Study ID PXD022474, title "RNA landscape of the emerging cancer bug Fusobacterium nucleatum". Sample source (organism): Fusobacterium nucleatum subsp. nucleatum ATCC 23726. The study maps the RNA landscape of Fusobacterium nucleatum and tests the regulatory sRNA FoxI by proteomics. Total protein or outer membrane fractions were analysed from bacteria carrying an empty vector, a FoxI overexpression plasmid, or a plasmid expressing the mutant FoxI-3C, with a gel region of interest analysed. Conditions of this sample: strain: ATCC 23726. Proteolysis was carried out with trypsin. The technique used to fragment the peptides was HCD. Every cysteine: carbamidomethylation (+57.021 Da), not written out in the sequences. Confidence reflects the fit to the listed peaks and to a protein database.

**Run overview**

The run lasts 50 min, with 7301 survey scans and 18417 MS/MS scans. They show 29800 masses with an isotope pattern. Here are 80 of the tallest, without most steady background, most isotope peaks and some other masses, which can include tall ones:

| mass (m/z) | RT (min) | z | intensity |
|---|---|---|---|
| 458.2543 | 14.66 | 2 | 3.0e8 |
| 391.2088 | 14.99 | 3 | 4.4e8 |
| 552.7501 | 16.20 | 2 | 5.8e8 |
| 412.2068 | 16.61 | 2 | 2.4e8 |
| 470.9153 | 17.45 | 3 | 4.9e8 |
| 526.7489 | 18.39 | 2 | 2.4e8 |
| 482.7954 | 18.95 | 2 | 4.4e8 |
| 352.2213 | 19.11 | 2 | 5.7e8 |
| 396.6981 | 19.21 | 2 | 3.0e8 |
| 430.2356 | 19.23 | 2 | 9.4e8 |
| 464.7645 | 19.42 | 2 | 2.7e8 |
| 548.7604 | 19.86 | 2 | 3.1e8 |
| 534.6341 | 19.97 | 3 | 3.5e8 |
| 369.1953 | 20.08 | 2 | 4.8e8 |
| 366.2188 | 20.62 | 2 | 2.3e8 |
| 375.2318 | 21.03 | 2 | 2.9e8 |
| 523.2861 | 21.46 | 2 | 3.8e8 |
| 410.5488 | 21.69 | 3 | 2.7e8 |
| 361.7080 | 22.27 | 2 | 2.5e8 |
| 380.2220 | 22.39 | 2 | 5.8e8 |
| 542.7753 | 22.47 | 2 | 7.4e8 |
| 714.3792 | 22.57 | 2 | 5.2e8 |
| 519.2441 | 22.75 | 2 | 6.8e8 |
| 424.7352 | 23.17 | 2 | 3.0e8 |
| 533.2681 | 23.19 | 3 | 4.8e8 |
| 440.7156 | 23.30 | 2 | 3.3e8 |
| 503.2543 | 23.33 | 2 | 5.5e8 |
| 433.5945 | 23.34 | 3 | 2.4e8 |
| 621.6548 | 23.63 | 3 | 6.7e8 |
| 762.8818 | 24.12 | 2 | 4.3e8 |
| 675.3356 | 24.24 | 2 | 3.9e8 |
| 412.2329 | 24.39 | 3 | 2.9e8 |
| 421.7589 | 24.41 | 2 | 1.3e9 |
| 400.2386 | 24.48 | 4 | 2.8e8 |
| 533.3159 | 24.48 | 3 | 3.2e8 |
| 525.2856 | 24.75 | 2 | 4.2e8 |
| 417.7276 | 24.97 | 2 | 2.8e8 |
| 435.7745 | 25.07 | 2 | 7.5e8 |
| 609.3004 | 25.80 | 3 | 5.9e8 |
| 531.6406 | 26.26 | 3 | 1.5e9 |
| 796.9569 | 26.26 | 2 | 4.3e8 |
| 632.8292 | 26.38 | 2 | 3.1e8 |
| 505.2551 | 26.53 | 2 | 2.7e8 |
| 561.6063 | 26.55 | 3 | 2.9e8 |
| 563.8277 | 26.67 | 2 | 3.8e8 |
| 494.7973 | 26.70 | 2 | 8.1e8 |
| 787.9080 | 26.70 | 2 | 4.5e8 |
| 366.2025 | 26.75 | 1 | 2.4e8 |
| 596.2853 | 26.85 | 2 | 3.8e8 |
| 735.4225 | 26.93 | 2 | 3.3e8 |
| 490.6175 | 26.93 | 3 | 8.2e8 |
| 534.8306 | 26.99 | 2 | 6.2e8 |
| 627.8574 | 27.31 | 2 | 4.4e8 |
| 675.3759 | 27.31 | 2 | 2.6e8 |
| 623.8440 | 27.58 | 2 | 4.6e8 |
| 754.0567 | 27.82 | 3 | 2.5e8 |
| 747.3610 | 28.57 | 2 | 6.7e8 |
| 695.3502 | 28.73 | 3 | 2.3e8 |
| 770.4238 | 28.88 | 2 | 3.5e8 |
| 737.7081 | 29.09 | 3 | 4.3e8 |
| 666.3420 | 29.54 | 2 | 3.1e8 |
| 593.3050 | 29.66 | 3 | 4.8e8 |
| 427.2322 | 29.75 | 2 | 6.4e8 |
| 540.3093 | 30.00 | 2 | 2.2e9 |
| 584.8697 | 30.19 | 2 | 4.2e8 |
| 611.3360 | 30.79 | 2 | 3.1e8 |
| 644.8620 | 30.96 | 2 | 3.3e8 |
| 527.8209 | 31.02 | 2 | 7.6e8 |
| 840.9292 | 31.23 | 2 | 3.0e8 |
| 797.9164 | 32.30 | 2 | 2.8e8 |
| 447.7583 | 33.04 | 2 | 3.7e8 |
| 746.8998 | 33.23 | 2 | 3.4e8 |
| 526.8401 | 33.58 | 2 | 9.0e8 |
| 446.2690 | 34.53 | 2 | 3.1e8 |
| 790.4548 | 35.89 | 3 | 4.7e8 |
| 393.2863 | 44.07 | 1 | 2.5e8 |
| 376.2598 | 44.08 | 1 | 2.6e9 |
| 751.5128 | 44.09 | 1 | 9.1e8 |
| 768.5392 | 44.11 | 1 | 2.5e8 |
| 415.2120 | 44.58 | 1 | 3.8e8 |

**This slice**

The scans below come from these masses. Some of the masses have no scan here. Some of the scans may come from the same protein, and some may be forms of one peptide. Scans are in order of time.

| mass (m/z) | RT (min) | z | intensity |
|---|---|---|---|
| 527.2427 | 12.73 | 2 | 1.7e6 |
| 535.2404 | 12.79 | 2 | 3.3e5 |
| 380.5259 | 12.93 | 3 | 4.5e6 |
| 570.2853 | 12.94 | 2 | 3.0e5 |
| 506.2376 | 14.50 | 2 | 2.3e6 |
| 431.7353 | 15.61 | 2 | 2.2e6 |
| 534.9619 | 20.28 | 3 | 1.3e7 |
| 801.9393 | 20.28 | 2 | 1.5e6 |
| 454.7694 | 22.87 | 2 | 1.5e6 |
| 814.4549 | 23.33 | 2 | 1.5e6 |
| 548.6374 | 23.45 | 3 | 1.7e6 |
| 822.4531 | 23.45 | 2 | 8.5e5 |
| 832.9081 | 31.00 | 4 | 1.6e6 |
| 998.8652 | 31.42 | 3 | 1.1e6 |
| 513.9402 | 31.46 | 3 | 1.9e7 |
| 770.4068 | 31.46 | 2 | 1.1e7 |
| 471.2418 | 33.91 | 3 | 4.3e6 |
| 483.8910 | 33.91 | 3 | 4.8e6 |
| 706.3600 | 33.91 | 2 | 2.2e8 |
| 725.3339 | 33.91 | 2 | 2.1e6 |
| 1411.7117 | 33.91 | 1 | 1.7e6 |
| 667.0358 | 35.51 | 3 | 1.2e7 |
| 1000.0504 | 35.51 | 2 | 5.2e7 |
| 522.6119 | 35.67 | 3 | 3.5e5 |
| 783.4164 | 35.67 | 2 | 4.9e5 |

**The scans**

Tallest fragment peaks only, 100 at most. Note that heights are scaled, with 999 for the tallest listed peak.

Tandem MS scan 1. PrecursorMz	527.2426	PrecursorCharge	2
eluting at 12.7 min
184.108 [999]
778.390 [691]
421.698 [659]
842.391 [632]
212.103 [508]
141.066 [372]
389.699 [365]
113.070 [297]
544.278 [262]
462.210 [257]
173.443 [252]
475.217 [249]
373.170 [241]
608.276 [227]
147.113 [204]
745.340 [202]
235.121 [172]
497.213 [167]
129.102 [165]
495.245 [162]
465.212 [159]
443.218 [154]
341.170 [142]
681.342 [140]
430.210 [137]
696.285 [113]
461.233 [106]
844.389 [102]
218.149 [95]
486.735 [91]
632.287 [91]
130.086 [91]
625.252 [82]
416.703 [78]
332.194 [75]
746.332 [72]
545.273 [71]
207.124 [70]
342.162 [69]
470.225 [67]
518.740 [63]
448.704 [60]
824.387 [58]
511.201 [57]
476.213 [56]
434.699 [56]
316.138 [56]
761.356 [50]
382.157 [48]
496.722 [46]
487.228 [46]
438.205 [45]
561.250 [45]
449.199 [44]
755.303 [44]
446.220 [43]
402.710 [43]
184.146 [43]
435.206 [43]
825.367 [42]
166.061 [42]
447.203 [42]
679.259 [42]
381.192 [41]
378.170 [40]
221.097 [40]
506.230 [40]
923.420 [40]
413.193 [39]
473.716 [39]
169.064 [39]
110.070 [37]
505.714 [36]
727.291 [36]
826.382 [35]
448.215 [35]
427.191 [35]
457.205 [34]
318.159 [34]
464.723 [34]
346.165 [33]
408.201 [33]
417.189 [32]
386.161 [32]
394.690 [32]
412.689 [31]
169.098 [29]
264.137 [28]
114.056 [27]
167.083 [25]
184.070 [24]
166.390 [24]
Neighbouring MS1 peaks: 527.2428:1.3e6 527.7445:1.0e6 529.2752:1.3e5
Interpreted peaks: {"a2": 184.108, "y7-CH4SO": 778.390, "y7++": 421.698, "y7": 842.391, "b2": 212.103, "b1": 141.066, "y7-CH4SO++": 389.699, "a1": 113.070, "y5-CH4SO": 544.278, "y6++": 373.170, "y5": 608.276, "y1": 147.113, "y6": 745.340, "internal PH": 235.121, "y1-H2O": 129.102, "prec-CH4SO++": 495.245, "y4-H2O": 443.218, "y6-CH4SO++": 341.170, "internal PHM[Oxidation]ENA": 696.285, "y4": 461.233, "y2": 218.149, "y1-NH3": 130.086, "y3": 332.194, "internal PH-CO": 207.124, "prec-NH3++": 518.740, "y8-NH3++": 448.704, "y7-H2O": 824.387, "internal PHM[Oxidation]E": 511.201, "internal PHM[Oxidation]": 382.157, "b4": 446.220, "y7-NH3": 825.367, "imm. H": 110.070, "y8-H2O++": 448.215, "y8++": 457.205, "y7-H2O++": 412.689, "internal AP": 169.098}
Possible identities:
1. [Delta:H(2)C(2)]-NAPHM[Oxidation]ENAK (highly likely)
Protein: ABC transporter, solute-binding protein (HMPREF0397_0709, D5RBX4)

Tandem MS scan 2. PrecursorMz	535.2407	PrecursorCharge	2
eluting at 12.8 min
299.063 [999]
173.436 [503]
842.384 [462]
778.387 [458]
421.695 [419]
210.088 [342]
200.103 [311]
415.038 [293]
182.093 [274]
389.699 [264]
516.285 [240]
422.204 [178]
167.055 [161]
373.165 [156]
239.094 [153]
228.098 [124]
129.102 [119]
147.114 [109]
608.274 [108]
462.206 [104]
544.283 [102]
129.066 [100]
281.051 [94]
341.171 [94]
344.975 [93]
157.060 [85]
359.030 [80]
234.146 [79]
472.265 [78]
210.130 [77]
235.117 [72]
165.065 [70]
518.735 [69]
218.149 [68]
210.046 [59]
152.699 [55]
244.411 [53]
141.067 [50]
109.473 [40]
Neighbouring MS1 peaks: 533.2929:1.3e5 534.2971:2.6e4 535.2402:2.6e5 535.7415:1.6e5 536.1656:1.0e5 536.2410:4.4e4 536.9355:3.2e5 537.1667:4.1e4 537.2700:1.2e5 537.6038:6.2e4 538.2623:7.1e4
Compared with scan 1, the neutral mass is about 16.00 Da heavier. The peaks in common include that scan's y1, y2, y5, y6++, y7 and y7++. Shifted by that mass: that scan's b1 to 157.060, b2 to 228.098, b4 to 462.206.
Interpreted peaks: {"y7": 842.384, "y7-CH4SO": 778.387, "y7++": 421.695, "b2-H2O": 210.088, "a2": 200.103, "y6++": 373.165, "b2": 228.098, "y1-H2O": 129.102, "y1": 147.114, "y5": 608.274, "b4": 462.206, "a1": 129.066, "y6-CH4SO++": 341.171, "b1": 157.060, "y2": 218.149}
Possible identities:
1. [Acetyl]-NAPHM[Oxidation]ENAK (highly likely)
Protein: ABC transporter, solute-binding protein (HMPREF0397_0709, D5RBX4)

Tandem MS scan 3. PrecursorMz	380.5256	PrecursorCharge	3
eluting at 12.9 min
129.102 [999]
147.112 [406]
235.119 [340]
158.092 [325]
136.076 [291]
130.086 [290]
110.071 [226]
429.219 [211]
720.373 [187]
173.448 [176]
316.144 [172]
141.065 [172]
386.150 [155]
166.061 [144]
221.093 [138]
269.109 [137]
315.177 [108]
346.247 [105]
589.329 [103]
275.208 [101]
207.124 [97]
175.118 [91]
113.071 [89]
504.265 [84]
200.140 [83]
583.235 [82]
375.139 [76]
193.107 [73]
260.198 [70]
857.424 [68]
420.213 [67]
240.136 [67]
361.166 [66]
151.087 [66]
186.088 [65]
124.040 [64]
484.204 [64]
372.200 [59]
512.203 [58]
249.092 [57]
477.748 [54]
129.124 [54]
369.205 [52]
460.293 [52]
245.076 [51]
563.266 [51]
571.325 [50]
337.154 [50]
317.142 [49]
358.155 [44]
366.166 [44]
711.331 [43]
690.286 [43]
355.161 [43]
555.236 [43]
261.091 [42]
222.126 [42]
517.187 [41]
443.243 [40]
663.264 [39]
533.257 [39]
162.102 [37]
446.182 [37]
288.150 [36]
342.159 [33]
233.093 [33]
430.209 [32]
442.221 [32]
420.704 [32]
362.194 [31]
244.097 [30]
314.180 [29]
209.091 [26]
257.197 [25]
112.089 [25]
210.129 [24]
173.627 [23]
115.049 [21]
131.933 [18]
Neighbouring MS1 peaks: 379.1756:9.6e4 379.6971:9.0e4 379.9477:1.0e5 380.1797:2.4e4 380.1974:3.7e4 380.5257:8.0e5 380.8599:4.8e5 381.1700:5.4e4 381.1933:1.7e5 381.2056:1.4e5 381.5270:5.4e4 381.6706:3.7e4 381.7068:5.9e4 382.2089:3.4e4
Interpreted peaks: {"y1-H2O": 129.102, "y1": 147.112, "a2": 158.092, "y1-NH3": 130.086, "imm. H": 110.071, "y7++": 429.219, "y6": 720.373, "y3": 346.247, "y5": 589.329, "y2": 275.208, "y9-H2O++": 504.265, "y7": 857.424, "y7-H2O++": 420.213, "b2": 186.088, "y8++": 477.748, "y4": 460.293, "y5-H2O": 571.325, "b6-NH3": 663.264, "y7-NH3++": 420.704, "y2-H2O": 257.197, "y3++": 173.627}
Possible identities:
1. NAPHMENAKK (almost certain)
Protein: ABC transporter, solute-binding protein (HMPREF0397_0709, D5RBX4)

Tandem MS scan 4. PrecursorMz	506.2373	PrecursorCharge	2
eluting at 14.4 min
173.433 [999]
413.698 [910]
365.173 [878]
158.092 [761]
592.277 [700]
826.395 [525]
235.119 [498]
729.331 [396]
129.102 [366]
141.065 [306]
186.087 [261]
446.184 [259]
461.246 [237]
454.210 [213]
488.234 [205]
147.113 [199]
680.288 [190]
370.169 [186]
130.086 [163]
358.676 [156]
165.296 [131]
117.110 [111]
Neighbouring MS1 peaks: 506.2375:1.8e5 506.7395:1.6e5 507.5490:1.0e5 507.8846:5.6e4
Compared with scan 3, the neutral mass is about 128.09 Da lighter. The peaks in common include that scan's b2 and y1. Moved by the same mass, divided by the ion's charge: that scan's y6 to 592.277 (y5 here), y7 to 729.331 (y6 here), y7++ to 365.173 (y6++ here), y8++ to 413.698 (y7++ here).
Interpreted peaks: {"y7++": 413.698, "y6++": 365.173, "a2": 158.092, "y5": 592.277, "y7": 826.395, "internal PH": 235.119, "y6": 729.331, "y1-H2O": 129.102, "b2": 186.087, "y1": 147.113, "b6": 680.288, "y1-NH3": 130.086}
Possible identities:
1. NAPHMENAK (almost certain)
Protein: ABC transporter, solute-binding protein (HMPREF0397_0709, D5RBX4)

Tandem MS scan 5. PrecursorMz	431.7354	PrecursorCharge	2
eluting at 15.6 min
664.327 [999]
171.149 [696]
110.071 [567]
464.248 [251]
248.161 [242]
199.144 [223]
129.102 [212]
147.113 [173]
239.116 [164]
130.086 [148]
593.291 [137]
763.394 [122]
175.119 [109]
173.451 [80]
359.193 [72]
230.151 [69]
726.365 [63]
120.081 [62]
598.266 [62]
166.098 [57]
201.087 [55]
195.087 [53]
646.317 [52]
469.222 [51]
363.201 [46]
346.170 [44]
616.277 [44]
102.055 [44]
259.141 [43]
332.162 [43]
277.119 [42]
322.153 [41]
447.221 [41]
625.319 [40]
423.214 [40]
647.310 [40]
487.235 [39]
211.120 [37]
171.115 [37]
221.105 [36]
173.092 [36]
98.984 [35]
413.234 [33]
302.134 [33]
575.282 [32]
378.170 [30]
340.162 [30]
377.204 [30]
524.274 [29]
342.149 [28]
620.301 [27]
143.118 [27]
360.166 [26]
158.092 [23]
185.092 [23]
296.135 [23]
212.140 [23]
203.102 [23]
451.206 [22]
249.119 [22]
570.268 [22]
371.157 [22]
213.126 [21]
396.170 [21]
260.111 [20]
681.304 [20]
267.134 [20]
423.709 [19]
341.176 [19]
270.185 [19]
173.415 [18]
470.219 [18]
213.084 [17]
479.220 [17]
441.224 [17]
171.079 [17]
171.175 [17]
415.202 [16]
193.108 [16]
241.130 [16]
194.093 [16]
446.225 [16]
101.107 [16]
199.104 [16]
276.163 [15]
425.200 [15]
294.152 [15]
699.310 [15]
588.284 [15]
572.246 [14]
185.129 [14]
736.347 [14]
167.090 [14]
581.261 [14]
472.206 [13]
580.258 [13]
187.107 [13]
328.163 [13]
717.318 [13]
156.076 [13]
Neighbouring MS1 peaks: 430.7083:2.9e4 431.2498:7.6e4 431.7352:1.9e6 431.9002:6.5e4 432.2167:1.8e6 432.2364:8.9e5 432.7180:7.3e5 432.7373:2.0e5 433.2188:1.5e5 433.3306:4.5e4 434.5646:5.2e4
Interpreted peaks: {"y6": 664.327, "a2": 171.149, "y4": 464.248, "b2": 199.144, "y5": 593.291, "y7": 763.394, "y1": 175.119, "internal AE": 201.087, "y6-H2O": 646.317, "y3": 363.201, "y3-NH3": 346.170, "imm. E": 102.055, "y2-NH3": 259.141, "y4-NH3": 447.221, "internal VA": 171.115, "internal AE-CO": 173.092, "internal AET": 302.134, "y5-H2O": 575.282, "internal VA-CO": 143.118, "y1-NH3": 158.092, "b3": 270.185, "y2": 276.163}
Possible identities:
1. VVAETSTR (almost certain)
Protein: ABC transporter, solute-binding protein (HMPREF0397_0709, D5RBX4)

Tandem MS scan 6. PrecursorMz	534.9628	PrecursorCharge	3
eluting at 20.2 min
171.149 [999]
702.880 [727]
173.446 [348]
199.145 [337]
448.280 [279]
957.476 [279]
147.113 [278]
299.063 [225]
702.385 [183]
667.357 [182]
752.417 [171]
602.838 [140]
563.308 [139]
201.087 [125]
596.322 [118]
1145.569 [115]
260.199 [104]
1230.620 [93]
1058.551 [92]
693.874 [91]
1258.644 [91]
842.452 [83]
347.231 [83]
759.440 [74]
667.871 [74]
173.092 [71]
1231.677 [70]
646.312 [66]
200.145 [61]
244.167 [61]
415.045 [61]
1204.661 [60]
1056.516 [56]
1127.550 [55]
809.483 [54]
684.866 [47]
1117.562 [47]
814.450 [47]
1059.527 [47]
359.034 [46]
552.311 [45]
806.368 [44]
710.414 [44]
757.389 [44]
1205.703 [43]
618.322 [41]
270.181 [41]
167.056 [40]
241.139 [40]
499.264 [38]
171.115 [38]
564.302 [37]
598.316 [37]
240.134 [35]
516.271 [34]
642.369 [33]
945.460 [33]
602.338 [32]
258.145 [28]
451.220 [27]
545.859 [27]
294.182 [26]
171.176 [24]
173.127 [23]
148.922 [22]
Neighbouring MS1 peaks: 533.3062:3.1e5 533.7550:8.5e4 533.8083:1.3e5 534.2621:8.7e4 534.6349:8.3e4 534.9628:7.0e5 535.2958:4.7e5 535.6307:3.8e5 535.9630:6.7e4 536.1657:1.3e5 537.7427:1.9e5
Against scan 5, the neutral mass is about 740.41 Da heavier. The peaks in common include that scan's b2 and b3. Shifted by that mass: scan 5's y4 to 1204.661 (y11 here).
Interpreted peaks: {"a2": 171.149, "y13++": 702.880, "b2": 199.145, "y4": 448.280, "y1": 147.113, "y12++": 667.357, "y14++": 752.417, "y11++": 602.838, "y5": 563.308, "internal AE": 201.087, "y2": 260.199, "y13-H2O++": 693.874, "y3": 347.231, "y7": 759.440, "internal AE-CO": 173.092, "y11": 1204.661, "y10++": 552.311, "b3": 270.181, "internal VA": 171.115}
Possible identities:
1. VVAETSTRPVN[Deamidated]TSIK (almost certain)
Protein: ABC transporter, solute-binding protein (HMPREF0397_0709, D5RBX4)

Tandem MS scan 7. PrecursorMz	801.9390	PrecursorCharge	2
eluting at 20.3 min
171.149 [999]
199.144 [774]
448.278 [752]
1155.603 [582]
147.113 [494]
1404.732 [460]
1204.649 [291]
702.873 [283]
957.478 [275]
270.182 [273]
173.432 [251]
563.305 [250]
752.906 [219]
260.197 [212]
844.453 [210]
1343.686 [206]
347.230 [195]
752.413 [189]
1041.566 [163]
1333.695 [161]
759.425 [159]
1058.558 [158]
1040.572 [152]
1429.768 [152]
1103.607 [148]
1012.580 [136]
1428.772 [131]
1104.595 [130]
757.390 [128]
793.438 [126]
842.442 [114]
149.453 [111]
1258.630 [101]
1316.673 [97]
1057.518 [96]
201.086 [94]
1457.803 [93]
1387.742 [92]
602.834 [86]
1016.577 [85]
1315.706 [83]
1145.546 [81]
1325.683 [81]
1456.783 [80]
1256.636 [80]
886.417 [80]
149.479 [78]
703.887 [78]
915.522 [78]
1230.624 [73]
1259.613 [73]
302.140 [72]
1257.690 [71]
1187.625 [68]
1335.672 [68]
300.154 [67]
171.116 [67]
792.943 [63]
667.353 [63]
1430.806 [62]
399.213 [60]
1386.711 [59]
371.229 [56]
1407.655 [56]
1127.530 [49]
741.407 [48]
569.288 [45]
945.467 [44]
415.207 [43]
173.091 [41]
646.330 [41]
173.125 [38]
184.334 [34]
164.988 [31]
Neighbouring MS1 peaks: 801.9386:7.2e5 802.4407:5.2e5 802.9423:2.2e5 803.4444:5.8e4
Same neutral mass as scan 6, at another charge and at about the same time. Recurring here: that scan's y4, y5, y7, y11, y11++, y12++, y13++ and y14++.
Interpreted peaks: {"a2": 171.149, "b2": 199.144, "y4": 448.278, "b11": 1155.603, "y1": 147.113, "y13": 1404.732, "y11": 1204.649, "y13++": 702.873, "b3": 270.182, "y5": 563.305, "y2": 260.197, "b8": 844.453, "b13": 1343.686, "y3": 347.230, "y14++": 752.413, "y12": 1333.695, "y7": 759.425, "b10": 1040.572, "a14 isotope": 1429.768, "y10": 1103.607, "a10": 1012.580, "a14": 1428.772, "y12-NH3": 1316.673, "internal AE": 201.086, "y11++": 602.834, "y9": 1016.577, "b13-H2O": 1325.683, "b14": 1456.783, "b12": 1256.636, "y8": 915.522, "y11-NH3": 1187.625, "internal VAE": 300.154, "prec-H2O++": 792.943, "y12++": 667.353, "y13-H2O": 1386.711, "y7-H2O": 741.407, "b6-H2O": 569.288, "internal AE-CO": 173.091}
Possible identities:
1. VVAETSTRPVN[Deamidated]TSIK (almost certain)
Protein: ABC transporter, solute-binding protein (HMPREF0397_0709, D5RBX4)

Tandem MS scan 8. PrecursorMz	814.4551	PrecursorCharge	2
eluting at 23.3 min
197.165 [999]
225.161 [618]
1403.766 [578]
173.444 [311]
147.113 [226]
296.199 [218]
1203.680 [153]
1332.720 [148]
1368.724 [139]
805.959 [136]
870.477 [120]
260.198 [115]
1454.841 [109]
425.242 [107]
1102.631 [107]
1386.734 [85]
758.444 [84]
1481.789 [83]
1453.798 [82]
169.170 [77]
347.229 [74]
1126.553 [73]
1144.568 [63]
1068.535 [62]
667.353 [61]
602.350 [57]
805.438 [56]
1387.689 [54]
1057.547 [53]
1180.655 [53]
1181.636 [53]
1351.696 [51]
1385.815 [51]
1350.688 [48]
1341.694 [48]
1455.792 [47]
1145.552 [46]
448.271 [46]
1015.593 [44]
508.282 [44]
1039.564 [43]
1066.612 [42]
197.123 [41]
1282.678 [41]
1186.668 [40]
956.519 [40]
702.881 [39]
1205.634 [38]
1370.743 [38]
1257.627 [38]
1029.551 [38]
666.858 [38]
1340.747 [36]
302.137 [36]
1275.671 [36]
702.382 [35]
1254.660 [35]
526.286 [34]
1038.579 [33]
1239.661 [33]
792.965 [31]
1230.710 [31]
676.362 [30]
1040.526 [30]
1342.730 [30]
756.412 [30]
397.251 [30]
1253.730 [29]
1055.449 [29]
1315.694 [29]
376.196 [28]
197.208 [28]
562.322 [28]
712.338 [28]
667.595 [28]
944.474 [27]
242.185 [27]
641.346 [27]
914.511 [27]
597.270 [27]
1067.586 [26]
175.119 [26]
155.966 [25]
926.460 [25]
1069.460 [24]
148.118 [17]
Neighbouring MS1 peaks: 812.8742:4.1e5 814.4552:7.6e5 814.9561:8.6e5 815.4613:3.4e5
Relative to scan 6, the neutral mass is about 25.03 Da heavier. Recurring here: scan 6's y1, y2, y3 and y4.
Interpreted peaks: {"a2": 197.165, "b2": 225.161, "y13": 1403.766, "y1": 147.113, "b3": 296.199, "y11": 1203.680, "y12": 1332.720, "b13": 1368.724, "b8": 870.477, "y2": 260.198, "b4": 425.242, "y10": 1102.631, "y13-NH3": 1386.734, "y7": 758.444, "b14": 1481.789, "y3": 347.229, "y11++": 602.350, "prec-H2O++": 805.438, "b11": 1180.655, "b13-NH3": 1351.696, "b13-H2O": 1350.688, "y4": 448.271, "y9": 1015.593, "b5-H2O": 508.282, "y13++ isotope": 702.881, "y12++": 666.858, "internal AET": 302.137, "y13++": 702.382, "b5": 526.286, "y12-NH3": 1315.694, "y5": 562.322, "y2-H2O": 242.185, "b12++": 641.346}
Possible identities:
1. [Delta:H(2)C(2)]-VVAETSTRPVNTSIK (more likely than not)
Protein: ABC transporter, solute-binding protein (HMPREF0397_0709, D5RBX4), if the peptide is right

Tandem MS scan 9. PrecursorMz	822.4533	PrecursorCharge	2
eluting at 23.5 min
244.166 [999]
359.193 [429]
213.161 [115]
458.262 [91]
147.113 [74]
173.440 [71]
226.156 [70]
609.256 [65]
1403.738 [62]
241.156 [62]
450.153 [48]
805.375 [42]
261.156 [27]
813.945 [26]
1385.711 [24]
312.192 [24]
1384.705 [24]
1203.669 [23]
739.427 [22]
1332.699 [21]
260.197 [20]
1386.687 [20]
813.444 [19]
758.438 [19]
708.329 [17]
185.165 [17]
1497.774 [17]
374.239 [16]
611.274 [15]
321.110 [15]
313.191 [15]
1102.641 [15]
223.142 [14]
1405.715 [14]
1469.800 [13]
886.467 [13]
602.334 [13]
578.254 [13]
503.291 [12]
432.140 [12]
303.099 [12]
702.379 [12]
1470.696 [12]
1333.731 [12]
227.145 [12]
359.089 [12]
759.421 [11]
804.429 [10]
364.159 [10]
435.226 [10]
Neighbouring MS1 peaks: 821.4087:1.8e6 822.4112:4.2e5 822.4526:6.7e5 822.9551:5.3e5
Against scan 7, the neutral mass is about 41.03 Da heavier. The peaks in common include scan 7's y1 and y2. Moved by the same mass: scan 7's b13 to 1384.705.
Interpreted peaks: {"a2": 213.161, "y1": 147.113, "y13": 1403.738, "b2": 241.156, "prec-NH3++": 813.945, "y13-H2O": 1385.711, "b3": 312.192, "b13": 1384.705, "y11": 1203.669, "y12": 1332.699, "y2": 260.197, "prec-H2O++": 813.444, "y7": 758.438, "b14": 1497.774, "y10": 1102.641, "b2-H2O": 223.142, "a14": 1469.800, "b8": 886.467, "y11++": 602.334, "y13++": 702.379, "b8-NH3++": 435.226}
Possible identities:
1. [Acetyl]-VVAETSTRPVNTSIK (highly likely)
Protein: ABC transporter, solute-binding protein (HMPREF0397_0709, D5RBX4)

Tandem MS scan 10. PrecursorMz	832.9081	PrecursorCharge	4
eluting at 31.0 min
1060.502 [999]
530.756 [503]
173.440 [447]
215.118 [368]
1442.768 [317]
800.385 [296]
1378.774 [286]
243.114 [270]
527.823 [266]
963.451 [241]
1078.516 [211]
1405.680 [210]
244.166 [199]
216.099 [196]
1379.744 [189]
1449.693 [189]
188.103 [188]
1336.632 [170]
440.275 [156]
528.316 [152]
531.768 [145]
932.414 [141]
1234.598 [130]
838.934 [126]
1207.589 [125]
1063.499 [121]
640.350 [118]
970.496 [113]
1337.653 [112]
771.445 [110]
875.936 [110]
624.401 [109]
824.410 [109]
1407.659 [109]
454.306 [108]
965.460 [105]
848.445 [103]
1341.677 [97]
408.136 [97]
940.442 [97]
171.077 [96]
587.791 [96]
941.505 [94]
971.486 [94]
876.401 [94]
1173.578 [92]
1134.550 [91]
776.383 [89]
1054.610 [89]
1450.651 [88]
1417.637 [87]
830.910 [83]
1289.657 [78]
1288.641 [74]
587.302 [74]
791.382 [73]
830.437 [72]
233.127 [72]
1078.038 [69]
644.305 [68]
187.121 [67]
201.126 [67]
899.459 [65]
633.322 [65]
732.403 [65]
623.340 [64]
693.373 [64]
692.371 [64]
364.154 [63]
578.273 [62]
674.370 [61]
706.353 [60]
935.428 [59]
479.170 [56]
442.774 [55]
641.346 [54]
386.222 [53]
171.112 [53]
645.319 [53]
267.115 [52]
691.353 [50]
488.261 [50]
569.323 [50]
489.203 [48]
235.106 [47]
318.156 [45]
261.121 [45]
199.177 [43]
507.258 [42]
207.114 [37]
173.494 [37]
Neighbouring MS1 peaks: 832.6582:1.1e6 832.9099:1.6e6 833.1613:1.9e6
Interpreted peaks: {"y8": 1060.502, "y8++": 530.756, "y6": 800.385, "y7": 963.451, "b2": 216.099, "b12": 1449.693, "a2": 188.103, "b11": 1336.632, "y3": 440.275, "b14++": 838.934, "b10": 1207.589, "y5": 640.350, "y9": 1173.578, "b19++": 1134.550, "y11": 1417.637, "y9++": 587.302, "b14-NH3++": 830.437, "b18++": 1078.038, "internal SEF": 364.154, "y4": 569.323, "internal PFDE": 489.203}
Possible identities:
1. NTSEFIRPFDEIKVAYEDIPYCAEHRK via the M+1 peak (almost certain)
Protein: ABC transporter, solute-binding protein (HMPREF0397_0709, D5RBX4)

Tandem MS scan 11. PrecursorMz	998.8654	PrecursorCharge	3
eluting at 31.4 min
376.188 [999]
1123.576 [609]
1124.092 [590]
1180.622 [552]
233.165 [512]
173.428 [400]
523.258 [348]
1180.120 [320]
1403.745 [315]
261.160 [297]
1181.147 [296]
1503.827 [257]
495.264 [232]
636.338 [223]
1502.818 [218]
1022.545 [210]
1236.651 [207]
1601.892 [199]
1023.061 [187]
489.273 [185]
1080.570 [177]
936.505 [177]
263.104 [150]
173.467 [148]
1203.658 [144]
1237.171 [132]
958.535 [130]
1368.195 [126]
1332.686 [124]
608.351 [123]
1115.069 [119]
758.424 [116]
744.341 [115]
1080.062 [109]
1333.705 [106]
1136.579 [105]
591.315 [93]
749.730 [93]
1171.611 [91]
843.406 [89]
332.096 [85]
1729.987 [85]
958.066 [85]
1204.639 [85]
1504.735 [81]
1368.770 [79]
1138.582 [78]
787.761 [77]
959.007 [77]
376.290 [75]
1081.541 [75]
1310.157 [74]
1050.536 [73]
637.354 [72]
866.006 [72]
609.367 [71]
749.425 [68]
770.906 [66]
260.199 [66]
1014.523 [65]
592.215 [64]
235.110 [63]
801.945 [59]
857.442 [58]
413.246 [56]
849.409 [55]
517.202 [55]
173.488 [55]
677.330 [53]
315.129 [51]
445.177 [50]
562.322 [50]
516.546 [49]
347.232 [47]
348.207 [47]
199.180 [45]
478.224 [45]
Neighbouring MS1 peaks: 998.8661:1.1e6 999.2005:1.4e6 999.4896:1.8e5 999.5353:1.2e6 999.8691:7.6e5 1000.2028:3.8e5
Against scan 9, this peptide measures about 1350.68 Da heavier. Recurring here: that scan's y2, y11, y12 and y13.
Interpreted peaks: {"b3": 376.188, "y21++": 1123.576, "y22++ isotope": 1180.622, "a2": 233.165, "b4": 523.258, "y22++": 1180.120, "y13": 1403.745, "b2": 261.160, "y14 isotope": 1503.827, "b5": 636.338, "y14": 1502.818, "y19++": 1022.545, "y23++": 1236.651, "y15": 1601.892, "internal IDFL": 489.273, "y20++ isotope": 1080.570, "internal DF": 263.104, "y11": 1203.658, "b25++": 1368.195, "y12": 1332.686, "y21-NH3++": 1115.069, "y20++": 1080.062, "y22-NH3++": 1171.611, "y16": 1729.987, "b6": 749.425, "y2": 260.199, "internal EGQ": 315.129, "y5": 562.322, "y3": 347.232}
Possible identities:
1. FIDFLISDEGQKVVAETSTRPVNTSIK (almost certain)
Protein: ABC transporter, solute-binding protein (HMPREF0397_0709, D5RBX4)

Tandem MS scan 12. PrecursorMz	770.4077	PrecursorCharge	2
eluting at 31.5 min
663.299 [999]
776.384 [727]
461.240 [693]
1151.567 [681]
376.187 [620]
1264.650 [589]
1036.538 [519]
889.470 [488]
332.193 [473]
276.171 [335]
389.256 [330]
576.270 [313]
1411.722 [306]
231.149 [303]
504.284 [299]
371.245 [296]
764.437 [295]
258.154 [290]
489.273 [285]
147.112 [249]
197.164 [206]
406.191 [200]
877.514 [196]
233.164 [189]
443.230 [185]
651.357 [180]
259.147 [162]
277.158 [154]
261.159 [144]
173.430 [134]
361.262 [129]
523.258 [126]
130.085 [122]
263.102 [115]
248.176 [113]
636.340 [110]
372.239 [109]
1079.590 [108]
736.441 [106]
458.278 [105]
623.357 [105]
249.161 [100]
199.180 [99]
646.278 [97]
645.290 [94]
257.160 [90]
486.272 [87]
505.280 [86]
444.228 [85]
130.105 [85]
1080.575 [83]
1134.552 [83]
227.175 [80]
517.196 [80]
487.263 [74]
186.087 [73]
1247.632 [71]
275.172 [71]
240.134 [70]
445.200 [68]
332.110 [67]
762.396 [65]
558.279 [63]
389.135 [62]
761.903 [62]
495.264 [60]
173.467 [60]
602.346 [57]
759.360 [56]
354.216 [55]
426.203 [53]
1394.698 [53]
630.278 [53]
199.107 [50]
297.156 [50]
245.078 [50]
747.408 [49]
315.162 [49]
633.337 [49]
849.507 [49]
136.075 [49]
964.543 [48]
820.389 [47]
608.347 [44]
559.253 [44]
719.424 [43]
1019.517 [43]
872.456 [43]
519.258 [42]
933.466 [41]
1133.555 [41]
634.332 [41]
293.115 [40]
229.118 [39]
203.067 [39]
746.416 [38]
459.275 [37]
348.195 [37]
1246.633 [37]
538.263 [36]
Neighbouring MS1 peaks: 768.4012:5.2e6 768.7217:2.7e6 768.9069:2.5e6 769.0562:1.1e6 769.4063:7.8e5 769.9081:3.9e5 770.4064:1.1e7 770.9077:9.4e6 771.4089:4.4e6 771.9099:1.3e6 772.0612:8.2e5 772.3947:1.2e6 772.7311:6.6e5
Interpreted peaks: {"y6": 663.299, "y7": 776.384, "y4": 461.240, "y10": 1151.567, "internal FID": 376.187, "y11": 1264.650, "y9": 1036.538, "y8": 889.470, "y3": 332.193, "b2": 276.171, "b3": 389.256, "y5": 576.270, "y12": 1411.722, "b4": 504.284, "b3-H2O": 371.245, "b6": 764.437, "internal IDFL": 489.273, "y1": 147.112, "b7": 877.514, "internal FI-CO": 233.164, "y4-H2O": 443.230, "b5": 651.357, "b2-NH3": 259.147, "internal FI": 261.159, "a3": 361.262, "internal FIDF": 523.258, "y1-NH3": 130.085, "internal DF": 263.102, "a2": 248.176, "b9": 1079.590, "a6": 736.441, "a5": 623.357, "y6-NH3": 646.278, "y6-H2O": 645.290, "y2-H2O": 257.160, "b4-H2O": 486.272, "y10-NH3": 1134.552, "b4-NH3": 487.263, "internal GQ": 186.087, "b11-H2O": 1247.632, "y2": 275.172, "internal ISDE": 445.200, "internal SDE": 332.110, "internal SDEG": 389.135, "prec-NH3++": 761.903, "y7-NH3": 759.360, "y12-NH3": 1394.698, "internal DE": 245.078, "b6-NH3": 747.408, "y3-NH3": 315.162, "b11++": 633.337, "b8": 964.543, "y9-NH3": 1019.517, "y8-NH3": 872.456, "y10-H2O": 1133.555, "b5-NH3": 634.332, "internal ID": 229.118, "internal SD": 203.067, "b6-H2O": 746.416, "y11-H2O": 1246.633}
Possible identities:
1. KFIDFLISDEGQK (almost certain)
Protein: ABC transporter, solute-binding protein (HMPREF0397_0709, D5RBX4)

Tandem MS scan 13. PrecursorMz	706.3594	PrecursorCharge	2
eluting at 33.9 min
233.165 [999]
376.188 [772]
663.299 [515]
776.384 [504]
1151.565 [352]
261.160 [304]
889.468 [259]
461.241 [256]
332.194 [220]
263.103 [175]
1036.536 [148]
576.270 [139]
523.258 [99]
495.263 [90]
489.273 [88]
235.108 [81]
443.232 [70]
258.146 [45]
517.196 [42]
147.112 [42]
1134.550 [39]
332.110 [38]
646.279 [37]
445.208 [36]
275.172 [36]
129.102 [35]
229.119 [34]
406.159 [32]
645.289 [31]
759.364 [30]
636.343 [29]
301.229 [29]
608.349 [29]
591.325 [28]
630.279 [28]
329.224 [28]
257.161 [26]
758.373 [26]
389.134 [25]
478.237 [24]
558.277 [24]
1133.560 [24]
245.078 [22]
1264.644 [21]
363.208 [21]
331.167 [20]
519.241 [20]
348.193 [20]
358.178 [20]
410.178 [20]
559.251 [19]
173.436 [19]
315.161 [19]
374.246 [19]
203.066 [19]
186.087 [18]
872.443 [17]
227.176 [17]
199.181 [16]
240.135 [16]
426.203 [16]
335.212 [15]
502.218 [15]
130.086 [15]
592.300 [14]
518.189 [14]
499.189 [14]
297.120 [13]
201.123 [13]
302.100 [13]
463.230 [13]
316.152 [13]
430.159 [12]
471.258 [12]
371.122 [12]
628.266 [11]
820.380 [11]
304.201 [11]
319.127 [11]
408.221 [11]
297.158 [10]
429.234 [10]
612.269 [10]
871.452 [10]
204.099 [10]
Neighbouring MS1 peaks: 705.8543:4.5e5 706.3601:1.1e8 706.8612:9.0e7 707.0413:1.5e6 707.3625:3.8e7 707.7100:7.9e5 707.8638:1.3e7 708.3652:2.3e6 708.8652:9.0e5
Compared with scan 12, this peptide measures about 128.10 Da lighter. Shared peaks include that scan's y4, y5, y6, y7, y8, y9, y10 and y11. Moved by the same mass: that scan's b3 to 261.160 (b2 here), b4 to 376.188 (b3 here), b5 to 523.258 (b4 here), b6 to 636.343 (b5 here).
Interpreted peaks: {"a2": 233.165, "b3": 376.188, "y6": 663.299, "y7": 776.384, "y10": 1151.565, "b2": 261.160, "y8": 889.468, "y4": 461.241, "y3": 332.194, "internal DF": 263.103, "y9": 1036.536, "y5": 576.270, "b4": 523.258, "a4": 495.263, "internal IDFL": 489.273, "internal DF-CO": 235.108, "y4-H2O": 443.232, "y2-NH3": 258.146, "y1": 147.112, "internal SDE": 332.110, "y6-NH3": 646.279, "y2": 275.172, "y1-H2O": 129.102, "internal ID": 229.119, "y6-H2O": 645.289, "y7-NH3": 759.364, "b5": 636.343, "a5": 608.349, "y2-H2O": 257.161, "y7-H2O": 758.373, "internal SDEG": 389.134, "y10-H2O": 1133.560, "internal DE": 245.078, "y11": 1264.644, "a3": 348.193, "b3-H2O": 358.178, "internal FLI": 374.246, "internal SD": 203.066, "internal GQ": 186.087, "y8-NH3": 872.443, "internal LI": 227.176, "internal LI-CO": 199.181, "y1-NH3": 130.086, "internal IS": 201.123, "internal DEG": 302.100, "internal ISD": 316.152, "internal DEGQ": 430.159, "internal LISD": 429.234, "y8-H2O": 871.452}
Possible identities:
1. FIDFLISDEGQK (almost certain)
Protein: ABC transporter, solute-binding protein (HMPREF0397_0709, D5RBX4)

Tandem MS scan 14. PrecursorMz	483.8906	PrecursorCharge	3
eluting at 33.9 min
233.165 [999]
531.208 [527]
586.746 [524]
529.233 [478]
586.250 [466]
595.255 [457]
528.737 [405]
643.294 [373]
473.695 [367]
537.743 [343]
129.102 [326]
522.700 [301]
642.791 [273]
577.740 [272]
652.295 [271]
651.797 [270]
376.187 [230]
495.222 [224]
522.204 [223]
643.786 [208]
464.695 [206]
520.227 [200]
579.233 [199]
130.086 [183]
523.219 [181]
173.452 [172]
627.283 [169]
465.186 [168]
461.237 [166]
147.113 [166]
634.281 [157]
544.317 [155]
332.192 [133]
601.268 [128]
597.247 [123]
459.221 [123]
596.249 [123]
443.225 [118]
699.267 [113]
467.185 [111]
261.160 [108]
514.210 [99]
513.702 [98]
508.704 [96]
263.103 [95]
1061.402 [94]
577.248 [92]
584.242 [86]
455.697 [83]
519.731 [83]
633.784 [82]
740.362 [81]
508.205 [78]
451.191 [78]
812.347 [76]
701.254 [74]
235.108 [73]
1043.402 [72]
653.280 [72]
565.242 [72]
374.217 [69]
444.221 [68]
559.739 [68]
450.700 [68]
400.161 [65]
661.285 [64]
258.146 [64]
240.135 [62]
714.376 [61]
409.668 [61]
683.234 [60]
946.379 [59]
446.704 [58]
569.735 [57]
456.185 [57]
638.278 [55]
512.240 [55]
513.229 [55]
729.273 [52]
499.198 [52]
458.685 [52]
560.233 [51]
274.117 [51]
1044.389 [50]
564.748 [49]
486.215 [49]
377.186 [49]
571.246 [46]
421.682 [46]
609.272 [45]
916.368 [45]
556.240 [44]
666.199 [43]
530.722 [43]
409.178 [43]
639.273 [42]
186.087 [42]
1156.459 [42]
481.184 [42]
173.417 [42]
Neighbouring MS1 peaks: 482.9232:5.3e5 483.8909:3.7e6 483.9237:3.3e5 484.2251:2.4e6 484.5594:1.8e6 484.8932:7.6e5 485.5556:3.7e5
Compared with scan 13, this peptide measures about 37.95 Da heavier. The peaks in common include scan 13's b2, b3, y1, y3 and y4.
Interpreted peaks: {"a2": 233.165, "y10-NH3++": 586.746, "y9-NH3++": 529.233, "y10-H2O++": 586.250, "y10++": 595.255, "y9-H2O++": 528.737, "y11-H2O++ isotope": 643.294, "y9++": 537.743, "y1-H2O": 129.102, "y11-H2O++": 642.791, "y11++ isotope": 652.295, "y11++": 651.797, "b3": 376.187, "y1-NH3": 130.086, "y4": 461.237, "y1": 147.113, "y3": 332.192, "y4-H2O": 443.225, "internal LISD[Cation:Ca]": 467.185, "b2": 261.160, "internal DF": 263.103, "y8-NH3++": 455.697, "internal DF-CO": 235.108, "y2-NH3": 258.146, "y6-H2O": 683.234, "internal GQ": 186.087}
Possible identities:
1. FIDFLISDEGQK with a calcium ion in place of two protons (+37.947 Da); the site is not settled (highly likely)
Protein: ABC transporter, solute-binding protein (HMPREF0397_0709, D5RBX4)

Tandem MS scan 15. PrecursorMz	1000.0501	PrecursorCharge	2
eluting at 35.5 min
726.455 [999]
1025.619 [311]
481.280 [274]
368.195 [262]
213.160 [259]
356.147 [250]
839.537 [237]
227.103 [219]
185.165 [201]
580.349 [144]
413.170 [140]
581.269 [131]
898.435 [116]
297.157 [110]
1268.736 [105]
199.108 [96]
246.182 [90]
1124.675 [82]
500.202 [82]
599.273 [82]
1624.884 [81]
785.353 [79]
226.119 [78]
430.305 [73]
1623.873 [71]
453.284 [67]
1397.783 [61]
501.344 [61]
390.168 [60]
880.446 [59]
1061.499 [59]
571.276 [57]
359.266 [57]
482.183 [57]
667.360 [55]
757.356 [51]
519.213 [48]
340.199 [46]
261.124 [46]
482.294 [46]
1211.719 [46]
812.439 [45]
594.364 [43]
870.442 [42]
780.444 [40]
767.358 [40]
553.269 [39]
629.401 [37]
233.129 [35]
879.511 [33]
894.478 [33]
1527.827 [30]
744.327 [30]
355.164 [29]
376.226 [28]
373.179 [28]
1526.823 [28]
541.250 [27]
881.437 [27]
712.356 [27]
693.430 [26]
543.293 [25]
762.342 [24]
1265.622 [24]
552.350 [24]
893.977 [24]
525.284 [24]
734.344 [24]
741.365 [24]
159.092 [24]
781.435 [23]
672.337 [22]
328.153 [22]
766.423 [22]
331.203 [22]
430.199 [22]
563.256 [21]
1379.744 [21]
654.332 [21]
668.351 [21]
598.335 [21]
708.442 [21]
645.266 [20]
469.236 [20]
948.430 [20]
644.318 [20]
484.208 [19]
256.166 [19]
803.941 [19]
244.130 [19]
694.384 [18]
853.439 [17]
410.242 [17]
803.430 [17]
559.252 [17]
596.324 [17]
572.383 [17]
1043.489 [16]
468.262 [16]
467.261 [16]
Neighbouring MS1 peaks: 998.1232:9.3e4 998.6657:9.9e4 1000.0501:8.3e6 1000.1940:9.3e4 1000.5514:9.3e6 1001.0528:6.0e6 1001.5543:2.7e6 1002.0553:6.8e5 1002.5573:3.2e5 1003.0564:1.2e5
Interpreted peaks: {"y8": 726.455, "y10": 1025.619, "internal PGAAAI": 481.280, "internal PGAAA": 368.195, "b2": 213.160, "internal PEE": 356.147, "y9": 839.537, "internal PE": 227.103, "a2": 185.165, "internal PEEG": 413.170, "internal PGAA": 297.157, "y13": 1268.736, "internal PE-CO": 199.108, "y2": 246.182, "y11": 1124.675, "internal PEEGS": 500.202, "internal PEEGSV": 599.273, "y16 isotope": 1624.884, "internal PGA": 226.119, "y4": 430.305, "y16": 1623.873, "y14": 1397.783, "y5": 501.344, "internal YPE": 390.168, "y3": 359.266, "internal YPEE": 519.213, "internal YP": 261.124, "y12": 1211.719, "y16++": 812.439, "y7": 629.401, "internal YP-CO": 233.129, "y17++ isotope": 894.478, "y15 isotope": 1527.827, "b3": 376.226, "y15": 1526.823, "y17++": 893.977, "imm. W": 159.092, "internal AAI": 256.166, "y16-NH3++": 803.941, "internal GSV": 244.130, "y16-H2O++": 803.430, "y6": 572.383}
Possible identities:
1. LVYPEEGSVWLPGAAAIVK (almost certain)
Protein: ABC transporter, solute-binding protein (HMPREF0397_0709, D5RBX4)

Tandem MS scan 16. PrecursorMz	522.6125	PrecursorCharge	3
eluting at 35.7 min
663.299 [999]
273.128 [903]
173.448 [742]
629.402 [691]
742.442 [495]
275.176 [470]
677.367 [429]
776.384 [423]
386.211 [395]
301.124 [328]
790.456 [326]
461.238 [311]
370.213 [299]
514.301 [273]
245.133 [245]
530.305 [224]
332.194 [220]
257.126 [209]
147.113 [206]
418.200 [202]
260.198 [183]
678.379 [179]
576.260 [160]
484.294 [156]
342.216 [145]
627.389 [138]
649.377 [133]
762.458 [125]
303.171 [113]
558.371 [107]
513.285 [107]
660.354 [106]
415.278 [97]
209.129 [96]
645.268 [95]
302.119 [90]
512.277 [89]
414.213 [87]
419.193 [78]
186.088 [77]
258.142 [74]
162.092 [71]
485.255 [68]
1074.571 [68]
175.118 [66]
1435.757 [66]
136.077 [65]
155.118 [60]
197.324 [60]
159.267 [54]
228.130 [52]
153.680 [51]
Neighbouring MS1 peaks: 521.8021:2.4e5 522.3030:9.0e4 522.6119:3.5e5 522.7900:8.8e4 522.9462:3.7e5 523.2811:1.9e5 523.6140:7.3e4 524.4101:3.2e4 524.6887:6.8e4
Against scan 12, the neutral mass is about 26.01 Da heavier. The peaks in common include scan 12's y1, y2, y3, y4, y5, y6 and y7. Moved by the same mass: scan 12's b3 to 415.278, b4 to 530.305, b5 to 677.367, b6 to 790.456.
Interpreted peaks: {"y6": 663.299, "y2": 275.176, "b5": 677.367, "y7": 776.384, "b6": 790.456, "y4": 461.238, "b4": 530.305, "y3": 332.194, "y1": 147.113, "y5": 576.260, "a5": 649.377, "a6": 762.458, "b5-NH3": 660.354, "b3": 415.278, "b4-H2O": 512.277, "y2-NH3": 258.142, "b1": 155.118}
Possible identities:
1. [Delta:H(2)C(2)]-KFIDFLISDEGQK (highly likely)
Protein: ABC transporter, solute-binding protein (HMPREF0397_0709, D5RBX4)

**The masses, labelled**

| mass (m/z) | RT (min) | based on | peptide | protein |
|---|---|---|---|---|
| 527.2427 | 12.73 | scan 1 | [Delta:H(2)C(2)]-NAPHM[Oxidation]ENAK | ABC transporter, solute-binding protein (D5RBX4) |
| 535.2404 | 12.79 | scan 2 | [Acetyl]-NAPHM[Oxidation]ENAK | ABC transporter, solute-binding protein (D5RBX4) |
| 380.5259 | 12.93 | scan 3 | NAPHMENAKK | ABC transporter, solute-binding protein (D5RBX4) |
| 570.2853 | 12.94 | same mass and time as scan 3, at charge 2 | NAPHMENAKK | ABC transporter, solute-binding protein (D5RBX4) |
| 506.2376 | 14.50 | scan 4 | NAPHMENAK | ABC transporter, solute-binding protein (D5RBX4) |
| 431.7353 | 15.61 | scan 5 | VVAETSTR | ABC transporter, solute-binding protein (D5RBX4) |
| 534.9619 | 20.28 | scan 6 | VVAETSTRPVN[Deamidated]TSIK | ABC transporter, solute-binding protein (D5RBX4) |
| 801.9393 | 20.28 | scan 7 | VVAETSTRPVN[Deamidated]TSIK | ABC transporter, solute-binding protein (D5RBX4) |
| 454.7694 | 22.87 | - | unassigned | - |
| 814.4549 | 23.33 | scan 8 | [Delta:H(2)C(2)]-VVAETSTRPVNTSIK (uncertain) | ABC transporter, solute-binding protein (D5RBX4), if the peptide is right |
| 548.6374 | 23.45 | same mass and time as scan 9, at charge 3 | [Acetyl]-VVAETSTRPVNTSIK | ABC transporter, solute-binding protein (D5RBX4) |
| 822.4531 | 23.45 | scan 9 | [Acetyl]-VVAETSTRPVNTSIK | ABC transporter, solute-binding protein (D5RBX4) |
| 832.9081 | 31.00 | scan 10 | NTSEFIRPFDEIKVAYEDIPYCAEHRK via the M+1 peak | ABC transporter, solute-binding protein (D5RBX4) |
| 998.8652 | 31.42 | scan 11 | FIDFLISDEGQKVVAETSTRPVNTSIK | ABC transporter, solute-binding protein (D5RBX4) |
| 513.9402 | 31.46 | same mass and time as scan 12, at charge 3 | KFIDFLISDEGQK | ABC transporter, solute-binding protein (D5RBX4) |
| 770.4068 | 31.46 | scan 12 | KFIDFLISDEGQK | ABC transporter, solute-binding protein (D5RBX4) |
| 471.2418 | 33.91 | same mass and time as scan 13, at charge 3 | FIDFLISDEGQK | ABC transporter, solute-binding protein (D5RBX4) |
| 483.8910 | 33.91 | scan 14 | FIDFLISDEGQK, carrying a calcium ion in place of two protons (+37.947 Da) at an undetermined site | ABC transporter, solute-binding protein (D5RBX4) |
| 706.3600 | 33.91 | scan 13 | FIDFLISDEGQK | ABC transporter, solute-binding protein (D5RBX4) |
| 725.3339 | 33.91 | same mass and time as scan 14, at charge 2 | FIDFLISDEGQK and a calcium ion in place of two protons (+37.947 Da), position not fixed by the fragments | ABC transporter, solute-binding protein (D5RBX4) |
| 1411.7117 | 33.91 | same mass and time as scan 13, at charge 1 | FIDFLISDEGQK | ABC transporter, solute-binding protein (D5RBX4) |
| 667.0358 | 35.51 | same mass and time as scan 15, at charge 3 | LVYPEEGSVWLPGAAAIVK | ABC transporter, solute-binding protein (D5RBX4) |
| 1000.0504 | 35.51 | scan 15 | LVYPEEGSVWLPGAAAIVK | ABC transporter, solute-binding protein (D5RBX4) |
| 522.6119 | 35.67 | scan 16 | [Delta:H(2)C(2)]-KFIDFLISDEGQK | ABC transporter, solute-binding protein (D5RBX4) |
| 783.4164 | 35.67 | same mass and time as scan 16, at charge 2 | [Delta:H(2)C(2)]-KFIDFLISDEGQK | ABC transporter, solute-binding protein (D5RBX4) |

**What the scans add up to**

- Scans 1, 2, 3, 4, 5, 6, 7, 9, 10, 11, 12, 13, 14, 15 and 16: 9 peptides of ABC transporter, solute-binding protein (HMPREF0397_0709, D5RBX4). These scans cover residues 258-340 of its 352 residues. Scan 8 may belong here too.